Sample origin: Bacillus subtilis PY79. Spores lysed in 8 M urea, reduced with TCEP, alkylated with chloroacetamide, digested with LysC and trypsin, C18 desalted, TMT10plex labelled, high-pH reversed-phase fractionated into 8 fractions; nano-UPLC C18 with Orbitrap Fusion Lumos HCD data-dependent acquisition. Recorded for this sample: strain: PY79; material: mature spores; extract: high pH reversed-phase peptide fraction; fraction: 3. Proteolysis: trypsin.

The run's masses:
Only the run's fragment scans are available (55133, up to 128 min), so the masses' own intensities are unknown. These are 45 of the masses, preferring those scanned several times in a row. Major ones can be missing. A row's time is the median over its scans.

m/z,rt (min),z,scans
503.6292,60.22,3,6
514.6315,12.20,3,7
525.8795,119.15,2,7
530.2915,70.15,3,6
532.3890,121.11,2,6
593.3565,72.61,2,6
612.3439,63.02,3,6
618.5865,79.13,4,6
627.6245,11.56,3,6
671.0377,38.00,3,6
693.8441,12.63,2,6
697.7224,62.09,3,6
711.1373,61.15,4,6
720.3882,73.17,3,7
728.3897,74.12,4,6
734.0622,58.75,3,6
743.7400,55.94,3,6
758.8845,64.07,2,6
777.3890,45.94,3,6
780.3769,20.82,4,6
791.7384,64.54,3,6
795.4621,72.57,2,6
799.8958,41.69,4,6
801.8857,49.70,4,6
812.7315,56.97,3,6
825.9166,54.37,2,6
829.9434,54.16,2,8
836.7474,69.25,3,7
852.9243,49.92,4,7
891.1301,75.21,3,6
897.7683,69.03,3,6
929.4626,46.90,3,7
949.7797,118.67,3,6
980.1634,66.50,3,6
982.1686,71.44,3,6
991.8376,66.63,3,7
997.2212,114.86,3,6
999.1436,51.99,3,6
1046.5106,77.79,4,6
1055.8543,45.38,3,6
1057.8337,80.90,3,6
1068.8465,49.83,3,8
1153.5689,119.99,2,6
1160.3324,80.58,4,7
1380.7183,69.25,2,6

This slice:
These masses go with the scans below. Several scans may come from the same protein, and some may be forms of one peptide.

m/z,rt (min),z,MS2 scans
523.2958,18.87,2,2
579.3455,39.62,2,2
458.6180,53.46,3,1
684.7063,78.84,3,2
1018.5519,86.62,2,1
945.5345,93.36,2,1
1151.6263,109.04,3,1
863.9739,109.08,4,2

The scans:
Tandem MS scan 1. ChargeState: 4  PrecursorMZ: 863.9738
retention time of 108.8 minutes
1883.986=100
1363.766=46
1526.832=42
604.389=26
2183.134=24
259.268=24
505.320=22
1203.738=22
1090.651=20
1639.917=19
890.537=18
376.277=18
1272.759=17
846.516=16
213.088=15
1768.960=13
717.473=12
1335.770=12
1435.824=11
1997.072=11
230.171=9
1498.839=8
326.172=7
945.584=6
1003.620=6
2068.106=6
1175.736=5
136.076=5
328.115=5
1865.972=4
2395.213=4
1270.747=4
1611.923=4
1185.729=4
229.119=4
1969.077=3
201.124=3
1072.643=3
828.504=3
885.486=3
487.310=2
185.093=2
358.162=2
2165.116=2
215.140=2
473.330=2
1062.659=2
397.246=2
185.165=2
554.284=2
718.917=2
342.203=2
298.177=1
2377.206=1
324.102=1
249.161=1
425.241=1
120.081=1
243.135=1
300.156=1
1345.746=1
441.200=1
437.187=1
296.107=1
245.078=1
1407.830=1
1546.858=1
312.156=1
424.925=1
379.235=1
Leading candidate: (+229.16)-SK(+229.16)TDLSIC(+57.02)YIEDIADPDLVEIVEK(+229.16) (prob. 0.99)
Fragment ions: 376.277 -> y1, 505.320 -> y2, 604.389 -> y3, 717.473 -> y4, 846.516 -> y5, 945.584 -> y6, 1270.747 -> y9, 890.537 -> b4, 1003.620 -> b5, 1090.651 -> b6, 1203.738 -> b7, 1363.766 -> b8, 1526.832 -> b9, 1639.917 -> b10, 1768.960 -> b11, 1883.986 -> b12, 1997.072 -> b13, 2068.106 -> b14, 2183.134 -> b15, 2395.213 -> b17, 487.310 -> y2-H2O, 828.504 -> y5-H2O, 1072.643 -> b6-H2O, 1185.729 -> b7-H2O, 1345.746 -> b8-H2O, 1865.972 -> b12-H2O, 2165.116 -> b15-H2O, 2377.206 -> b17-H2O, 1062.659 -> a6, 1175.736 -> a7, 1335.770 -> a8, 1498.839 -> a9, 1611.923 -> a10, 1969.077 -> a13, 185.093 -> int DP-CO, 201.124 -> int LS, 213.088 -> int DP, 215.140 -> int IE-CO, 229.119 -> int DL, 243.135 -> int IE, 245.078 -> int ED, 296.107 -> int C(+57.02)Y-CO, 300.156 -> int DIA, 324.102 -> int C(+57.02)Y, 326.172 -> int PDL, 328.115 -> int DPD, 342.203 -> int LVE, 358.162 -> int IED, 425.241 -> int PDLV, 437.187 -> int IC(+57.02)Y, 441.200 -> int DPDL, 554.284 -> int PDLVE, 136.076 -> imm(Y), 230.171 -> tag ion

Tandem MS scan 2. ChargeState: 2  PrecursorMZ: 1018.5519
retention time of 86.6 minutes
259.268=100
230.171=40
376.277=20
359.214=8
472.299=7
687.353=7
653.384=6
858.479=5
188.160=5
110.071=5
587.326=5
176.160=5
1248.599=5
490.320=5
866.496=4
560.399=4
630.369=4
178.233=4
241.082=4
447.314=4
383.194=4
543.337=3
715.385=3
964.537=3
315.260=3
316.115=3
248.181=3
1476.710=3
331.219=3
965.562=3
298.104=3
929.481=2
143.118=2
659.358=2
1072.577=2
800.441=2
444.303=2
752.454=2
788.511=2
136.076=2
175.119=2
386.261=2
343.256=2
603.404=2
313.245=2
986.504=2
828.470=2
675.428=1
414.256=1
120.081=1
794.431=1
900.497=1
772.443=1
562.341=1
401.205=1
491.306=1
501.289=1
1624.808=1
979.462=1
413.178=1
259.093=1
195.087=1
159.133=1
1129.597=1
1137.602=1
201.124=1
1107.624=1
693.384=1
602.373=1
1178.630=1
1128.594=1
Leading candidate: (+229.16)-EIASIDVDGLTMADK(+229.16) (prob. 0.99)
Fragment ions: 376.277 -> y1, 491.306 -> y2, 562.341 -> y3, 693.384 -> y4, 794.431 -> y5, 964.537 -> y7, 1178.630 -> y9, 359.214 -> b1, 472.299 -> b2, 543.337 -> b3, 630.369 -> b4, 858.479 -> b6, 1072.577 -> b8, 1129.597 -> b9, 331.219 -> a1, 444.303 -> a2, 602.373 -> a4, 230.171 -> tag ion

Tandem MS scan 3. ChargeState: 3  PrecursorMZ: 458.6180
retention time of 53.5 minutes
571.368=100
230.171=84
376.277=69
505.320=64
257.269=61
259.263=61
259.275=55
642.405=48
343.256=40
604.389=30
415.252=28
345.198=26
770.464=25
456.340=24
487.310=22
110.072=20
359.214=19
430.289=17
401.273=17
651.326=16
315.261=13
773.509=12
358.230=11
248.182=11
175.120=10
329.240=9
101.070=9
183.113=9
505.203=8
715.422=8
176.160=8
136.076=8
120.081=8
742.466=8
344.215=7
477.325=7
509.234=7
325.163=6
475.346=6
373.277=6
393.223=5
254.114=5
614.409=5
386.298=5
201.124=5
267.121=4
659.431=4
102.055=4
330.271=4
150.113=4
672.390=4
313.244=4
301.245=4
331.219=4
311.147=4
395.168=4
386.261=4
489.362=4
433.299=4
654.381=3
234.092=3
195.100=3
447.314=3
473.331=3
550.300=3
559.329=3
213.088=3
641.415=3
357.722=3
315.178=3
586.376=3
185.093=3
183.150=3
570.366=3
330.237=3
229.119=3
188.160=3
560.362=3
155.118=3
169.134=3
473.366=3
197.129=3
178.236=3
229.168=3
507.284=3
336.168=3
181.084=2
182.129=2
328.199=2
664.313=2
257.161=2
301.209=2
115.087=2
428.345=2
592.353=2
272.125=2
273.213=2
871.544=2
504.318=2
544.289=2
Leading candidate: (+229.16)-LLN(+0.98)AQVEK(+229.16) (prob. 0.99)
Fragment ions: 376.277 -> y1, 505.320 -> y2, 604.389 -> y3, 343.256 -> b1, 456.340 -> b2, 571.368 -> b3, 642.405 -> b4, 770.464 -> b5, 487.310 -> y2-H2O, 586.376 -> y3-H2O, 715.422 -> y4-NH3, 357.722 -> y4-H2O++, 315.261 -> a1, 428.345 -> a2, 614.409 -> a4, 742.466 -> a5, 101.070 -> imm(Q), 102.055 -> imm(E), 230.171 -> tag ion

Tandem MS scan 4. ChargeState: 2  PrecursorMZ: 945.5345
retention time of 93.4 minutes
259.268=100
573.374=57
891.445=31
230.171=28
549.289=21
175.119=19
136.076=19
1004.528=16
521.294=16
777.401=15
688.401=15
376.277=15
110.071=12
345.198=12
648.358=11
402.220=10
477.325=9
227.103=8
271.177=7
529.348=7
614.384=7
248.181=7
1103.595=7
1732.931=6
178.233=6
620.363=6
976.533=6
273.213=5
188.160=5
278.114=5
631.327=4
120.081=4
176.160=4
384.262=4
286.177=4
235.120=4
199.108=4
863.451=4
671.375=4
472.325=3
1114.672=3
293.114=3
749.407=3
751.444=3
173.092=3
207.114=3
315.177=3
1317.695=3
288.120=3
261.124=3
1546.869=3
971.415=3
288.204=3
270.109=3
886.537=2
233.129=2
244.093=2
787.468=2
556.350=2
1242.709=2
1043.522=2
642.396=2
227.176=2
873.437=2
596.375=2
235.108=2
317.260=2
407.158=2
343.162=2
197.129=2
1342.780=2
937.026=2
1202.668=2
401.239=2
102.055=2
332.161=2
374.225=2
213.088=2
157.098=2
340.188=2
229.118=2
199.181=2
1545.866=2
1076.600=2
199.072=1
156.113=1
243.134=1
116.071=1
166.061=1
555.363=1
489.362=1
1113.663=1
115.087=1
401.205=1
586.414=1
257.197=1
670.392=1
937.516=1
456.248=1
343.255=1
Leading candidate: (+229.16)-DGFVENIVVN(+0.98)TALLR (prob. 0.99)
Fragment ions: 175.119 -> y1, 288.204 -> y2, 472.325 -> y4, 573.374 -> y5, 688.401 -> y6, 787.468 -> y7, 886.537 -> y8, 1113.663 -> y10, 1242.709 -> y11, 1545.866 -> y14, 345.198 -> b1, 402.220 -> b2, 549.289 -> b3, 648.358 -> b4, 777.401 -> b5, 891.445 -> b6, 1004.528 -> b7, 1103.595 -> b8, 1202.668 -> b9, 1317.695 -> b10, 271.177 -> y2-NH3, 384.262 -> y3-NH3, 555.363 -> y5-H2O, 556.350 -> y5-NH3, 670.392 -> y6-H2O, 671.375 -> y6-NH3, 873.437 -> b6-H2O, 374.225 -> a2, 521.294 -> a3, 620.363 -> a4, 749.407 -> a5, 863.451 -> a6, 976.533 -> a7, 937.026 -> prec-NH3++, 173.092 -> int TA, 199.181 -> int LL-CO, 227.176 -> int LL, 229.118 -> int VE, 244.093 -> int EN, 270.109 -> int N(+0.98)TA-H2O, 286.177 -> int TAL, 288.120 -> int N(+0.98)TA, 343.162 -> int VEN, 401.205 -> int N(+0.98)TAL, 456.248 -> int VENI, 102.055 -> imm(E), 120.081 -> imm(F), 230.171 -> tag ion, 1546.869 -> y14 13C

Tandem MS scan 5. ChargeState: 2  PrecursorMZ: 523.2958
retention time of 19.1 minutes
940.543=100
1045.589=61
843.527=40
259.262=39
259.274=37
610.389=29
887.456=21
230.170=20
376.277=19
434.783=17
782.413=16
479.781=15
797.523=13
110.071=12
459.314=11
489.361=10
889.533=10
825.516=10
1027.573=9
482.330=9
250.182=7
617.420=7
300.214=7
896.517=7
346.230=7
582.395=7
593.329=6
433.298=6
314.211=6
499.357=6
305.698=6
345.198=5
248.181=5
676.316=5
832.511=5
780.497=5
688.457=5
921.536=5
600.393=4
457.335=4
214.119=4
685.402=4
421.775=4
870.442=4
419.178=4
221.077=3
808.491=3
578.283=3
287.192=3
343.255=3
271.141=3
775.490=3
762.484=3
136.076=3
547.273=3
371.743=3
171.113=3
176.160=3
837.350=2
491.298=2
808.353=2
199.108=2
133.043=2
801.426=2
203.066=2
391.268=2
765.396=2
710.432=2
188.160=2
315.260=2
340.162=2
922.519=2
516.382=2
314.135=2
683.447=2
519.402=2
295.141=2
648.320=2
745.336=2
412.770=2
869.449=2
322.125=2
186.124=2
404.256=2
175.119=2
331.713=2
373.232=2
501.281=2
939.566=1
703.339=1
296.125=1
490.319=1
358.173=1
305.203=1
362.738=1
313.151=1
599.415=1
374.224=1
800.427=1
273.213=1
Leading candidate: (+229.16)-LRQPTN(+0.98)S (prob. 0.98)
Fragment ions: 221.077 -> y2, 322.125 -> y3, 419.178 -> y4, 703.339 -> y6, 343.255 -> b1, 499.357 -> b2, 362.738 -> b4++, 825.516 -> b5, 940.543 -> b6, 203.066 -> y2-H2O, 482.330 -> b2-NH3, 610.389 -> b3-NH3, 808.491 -> b5-NH3, 404.256 -> b5-H2O++, 315.260 -> a1, 599.415 -> a3, 797.523 -> a5, 1045.589 -> prec, 296.125 -> int PTN(+0.98)-H2O, 314.135 -> int PTN(+0.98), 230.170 -> tag ion

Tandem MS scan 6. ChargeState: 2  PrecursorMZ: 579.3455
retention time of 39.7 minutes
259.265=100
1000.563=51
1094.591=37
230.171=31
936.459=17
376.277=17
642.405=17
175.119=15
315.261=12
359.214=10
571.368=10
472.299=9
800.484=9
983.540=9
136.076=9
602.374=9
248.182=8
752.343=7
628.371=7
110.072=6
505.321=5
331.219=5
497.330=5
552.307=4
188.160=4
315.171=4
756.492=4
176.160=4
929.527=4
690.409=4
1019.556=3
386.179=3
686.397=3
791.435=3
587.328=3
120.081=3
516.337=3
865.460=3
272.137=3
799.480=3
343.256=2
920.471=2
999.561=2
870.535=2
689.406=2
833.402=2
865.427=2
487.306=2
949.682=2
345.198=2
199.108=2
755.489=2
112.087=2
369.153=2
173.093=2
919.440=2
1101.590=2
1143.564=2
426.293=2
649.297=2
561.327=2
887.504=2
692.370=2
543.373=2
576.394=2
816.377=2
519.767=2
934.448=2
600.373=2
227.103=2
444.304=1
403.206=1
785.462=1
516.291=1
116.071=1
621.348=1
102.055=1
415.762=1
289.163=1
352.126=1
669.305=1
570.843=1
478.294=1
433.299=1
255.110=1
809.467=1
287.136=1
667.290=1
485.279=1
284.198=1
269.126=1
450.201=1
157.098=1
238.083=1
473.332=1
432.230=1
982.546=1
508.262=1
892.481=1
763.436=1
Leading candidate: (+229.16)-ELVAINNR (prob. 0.99)
Fragment ions: 175.119 -> y1, 289.163 -> y2, 403.206 -> y3, 516.291 -> y4, 587.328 -> y5, 686.397 -> y6, 799.480 -> y7, 359.214 -> b1, 472.299 -> b2, 571.368 -> b3, 642.405 -> b4, 755.489 -> b5, 272.137 -> y2-NH3, 386.179 -> y3-NH3, 331.219 -> a1, 444.304 -> a2, 543.373 -> a3, 102.055 -> imm(E), 112.087 -> imm(R-NH3), 230.171 -> tag ion

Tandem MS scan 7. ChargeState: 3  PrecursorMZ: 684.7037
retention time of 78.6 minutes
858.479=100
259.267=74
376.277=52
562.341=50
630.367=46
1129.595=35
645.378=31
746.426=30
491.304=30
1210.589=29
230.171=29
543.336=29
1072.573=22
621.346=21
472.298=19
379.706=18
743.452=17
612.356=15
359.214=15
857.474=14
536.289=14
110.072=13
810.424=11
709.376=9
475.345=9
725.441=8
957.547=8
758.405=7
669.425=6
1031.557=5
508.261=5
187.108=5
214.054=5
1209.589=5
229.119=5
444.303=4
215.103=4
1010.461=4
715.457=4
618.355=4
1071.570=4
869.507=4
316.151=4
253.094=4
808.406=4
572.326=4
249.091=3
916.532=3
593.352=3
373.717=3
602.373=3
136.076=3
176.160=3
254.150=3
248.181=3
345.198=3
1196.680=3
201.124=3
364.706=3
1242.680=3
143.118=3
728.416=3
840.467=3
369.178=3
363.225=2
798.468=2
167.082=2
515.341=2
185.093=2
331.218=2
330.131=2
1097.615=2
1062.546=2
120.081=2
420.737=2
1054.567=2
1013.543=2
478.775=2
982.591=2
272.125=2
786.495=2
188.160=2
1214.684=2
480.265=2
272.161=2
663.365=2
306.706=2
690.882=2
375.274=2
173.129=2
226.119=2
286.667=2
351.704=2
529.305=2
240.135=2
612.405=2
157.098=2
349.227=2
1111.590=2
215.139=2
Against scan 2, the neutral mass is about 16.00 Da heavier. Recurring here: scan 2's b3, b4, b6, b8, b9, y1, y2 and y3. Moved by the same mass: that scan's y4 to 709.376, y5 to 810.424.
Leading candidate: (+229.16)-EIASIDVDGLTM(+15.99)ADK(+229.16) (prob. 0.99)
Fragment ions: 376.277 -> y1, 491.304 -> y2, 562.341 -> y3, 709.376 -> y4, 810.424 -> y5, 359.214 -> b1, 472.298 -> b2, 543.336 -> b3, 630.367 -> b4, 743.452 -> b5, 858.479 -> b6, 957.547 -> b7, 1072.573 -> b8, 1129.595 -> b9, 1242.680 -> b10, 645.378 -> y4-CH4SO, 746.426 -> y5-CH4SO, 916.532 -> y7-CH4SO, 1031.557 -> y8-CH4SO, 612.356 -> b4-H2O, 725.441 -> b5-H2O, 840.467 -> b6-H2O, 1054.567 -> b8-H2O, 1111.590 -> b9-H2O, 331.218 -> a1, 444.303 -> a2, 515.341 -> a3, 602.373 -> a4, 715.457 -> a5, 1214.684 -> a10, 173.129 -> int SI-CO, 187.108 -> int DV-CO, 201.124 -> int SI, 215.103 -> int DV, 215.139 -> int LT, 229.119 -> int ID, 249.091 -> int TM(+15.99), 254.150 -> int IAS-H2O, 272.125 -> int VDG, 272.161 -> int IAS, 316.151 -> int SID, 330.131 -> int DVD, 230.171 -> tag ion

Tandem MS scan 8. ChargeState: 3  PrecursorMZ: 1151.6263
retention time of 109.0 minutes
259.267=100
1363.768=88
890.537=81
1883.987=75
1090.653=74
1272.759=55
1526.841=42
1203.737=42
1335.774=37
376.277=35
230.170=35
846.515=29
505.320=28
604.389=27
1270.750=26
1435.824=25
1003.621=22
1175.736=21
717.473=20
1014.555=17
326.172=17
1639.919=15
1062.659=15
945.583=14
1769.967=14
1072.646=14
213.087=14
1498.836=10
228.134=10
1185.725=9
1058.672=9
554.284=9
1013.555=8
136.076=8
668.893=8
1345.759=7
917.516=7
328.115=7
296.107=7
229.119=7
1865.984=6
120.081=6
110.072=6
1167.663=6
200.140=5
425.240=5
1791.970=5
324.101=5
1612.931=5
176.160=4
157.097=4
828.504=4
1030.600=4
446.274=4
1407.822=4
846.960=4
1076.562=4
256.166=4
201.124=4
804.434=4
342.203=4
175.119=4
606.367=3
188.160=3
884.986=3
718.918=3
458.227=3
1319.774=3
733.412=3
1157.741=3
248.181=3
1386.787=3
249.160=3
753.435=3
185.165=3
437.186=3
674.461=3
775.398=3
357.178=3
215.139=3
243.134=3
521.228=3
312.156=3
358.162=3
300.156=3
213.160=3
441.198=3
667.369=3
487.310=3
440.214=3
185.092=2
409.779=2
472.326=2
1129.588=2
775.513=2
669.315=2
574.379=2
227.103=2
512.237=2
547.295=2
Same neutral mass as scan 1, in a different charge state and at about the same time. The peaks in common include scan 1's b12, y1, y2, y3, y4, y5, y6 and y9.
Leading candidate: (+229.16)-SK(+229.16)TDLSIC(+57.02)YIEDIADPDLVEIVEK(+229.16) (prob. 0.99)
Fragment ions: 376.277 -> y1, 505.320 -> y2, 604.389 -> y3, 717.473 -> y4, 846.515 -> y5, 945.583 -> y6, 1058.672 -> y7, 1270.750 -> y9, 674.461 -> b2, 775.513 -> b3, 890.537 -> b4, 1003.621 -> b5, 1090.653 -> b6, 1203.737 -> b7, 1363.768 -> b8, 1526.841 -> b9, 1639.919 -> b10, 884.986 -> b11++, 1883.987 -> b12, 487.310 -> y2-H2O, 828.504 -> y5-H2O, 1072.646 -> b6-H2O, 1185.725 -> b7-H2O, 1345.759 -> b8-H2O, 1865.984 -> b12-H2O, 1062.659 -> a6, 1175.736 -> a7, 1335.774 -> a8, 1498.836 -> a9, 185.092 -> int DP-CO, 185.165 -> int LV-CO, 201.124 -> int LS, 213.087 -> int DP, 213.160 -> int LV, 215.139 -> int IE-CO, 229.119 -> int DL, 243.134 -> int IE, 296.107 -> int C(+57.02)Y-CO, 300.156 -> int DIA, 324.101 -> int C(+57.02)Y, 326.172 -> int PDL, 328.115 -> int DPD, 342.203 -> int LVE, 358.162 -> int IED, 425.240 -> int PDLV, 437.186 -> int IC(+57.02)Y, 441.198 -> int DPDL, 521.228 -> int YIED, 554.284 -> int PDLVE, 667.369 -> int PDLVEI, 136.076 -> imm(Y), 230.170 -> tag ion

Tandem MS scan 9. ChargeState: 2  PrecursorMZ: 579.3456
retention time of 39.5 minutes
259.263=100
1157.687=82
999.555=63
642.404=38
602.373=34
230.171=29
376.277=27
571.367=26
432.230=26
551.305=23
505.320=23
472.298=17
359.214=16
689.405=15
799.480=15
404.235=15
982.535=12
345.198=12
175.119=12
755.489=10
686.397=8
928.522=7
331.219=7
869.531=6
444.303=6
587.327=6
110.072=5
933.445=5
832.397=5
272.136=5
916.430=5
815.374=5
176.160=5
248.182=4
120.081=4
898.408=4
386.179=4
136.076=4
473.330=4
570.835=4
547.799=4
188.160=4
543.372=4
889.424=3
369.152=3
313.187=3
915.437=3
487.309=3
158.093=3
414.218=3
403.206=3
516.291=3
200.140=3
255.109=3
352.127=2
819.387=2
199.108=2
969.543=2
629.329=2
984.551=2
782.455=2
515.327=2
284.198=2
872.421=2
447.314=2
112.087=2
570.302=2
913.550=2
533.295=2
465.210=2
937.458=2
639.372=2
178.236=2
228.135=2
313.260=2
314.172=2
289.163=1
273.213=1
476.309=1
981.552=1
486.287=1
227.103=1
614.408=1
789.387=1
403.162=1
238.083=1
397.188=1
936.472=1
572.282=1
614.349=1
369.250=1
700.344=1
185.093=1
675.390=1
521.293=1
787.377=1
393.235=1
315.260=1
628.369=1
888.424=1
The same precursor as scan 6 and at about the same time. The peaks in common include scan 6's b5, y1, y2, y3, y4, y5, y6 and y7.
Leading candidate: (+229.16)-ELVAINNR (prob. 0.99)
Fragment ions: 175.119 -> y1, 289.163 -> y2, 403.206 -> y3, 516.291 -> y4, 587.327 -> y5, 686.397 -> y6, 799.480 -> y7, 359.214 -> b1, 472.298 -> b2, 571.367 -> b3, 642.404 -> b4, 755.489 -> b5, 869.531 -> b6, 158.093 -> y1-NH3, 272.136 -> y2-NH3, 386.179 -> y3-NH3, 570.302 -> y5-NH3, 782.455 -> y7-NH3, 331.219 -> a1, 444.303 -> a2, 543.372 -> a3, 614.408 -> a4, 570.835 -> prec-NH3++, 1157.687 -> prec, 284.198 -> int LVA, 112.087 -> imm(R-NH3), 230.171 -> tag ion

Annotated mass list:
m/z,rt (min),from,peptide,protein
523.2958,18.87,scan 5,(+229.16)-LRQPTN(+0.98)S,spoVAF
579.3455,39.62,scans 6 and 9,(+229.16)-ELVAINNR,spoVAF
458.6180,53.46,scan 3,(+229.16)-LLN(+0.98)AQVEK(+229.16),spoVAF
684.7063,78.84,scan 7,(+229.16)-EIASIDVDGLTM(+15.99)ADK(+229.16),spoVAF
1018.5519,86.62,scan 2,(+229.16)-EIASIDVDGLTMADK(+229.16),spoVAF
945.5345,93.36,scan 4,(+229.16)-DGFVENIVVN(+0.98)TALLR,spoVAF
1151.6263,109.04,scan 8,(+229.16)-SK(+229.16)TDLSIC(+57.02)YIEDIADPDLVEIVEK(+229.16),spoVAF
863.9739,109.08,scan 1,(+229.16)-SK(+229.16)TDLSIC(+57.02)YIEDIADPDLVEIVEK(+229.16),spoVAF

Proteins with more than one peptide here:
- Scans 1, 2, 3, 4, 5, 6, 7, 8 and 9: 6 peptides of Stage V sporulation protein AF (spoVAF, P31845). These scans cover residues 66-73, 88-95, 148-162, 181-219 and 487-493 of its 493 residues.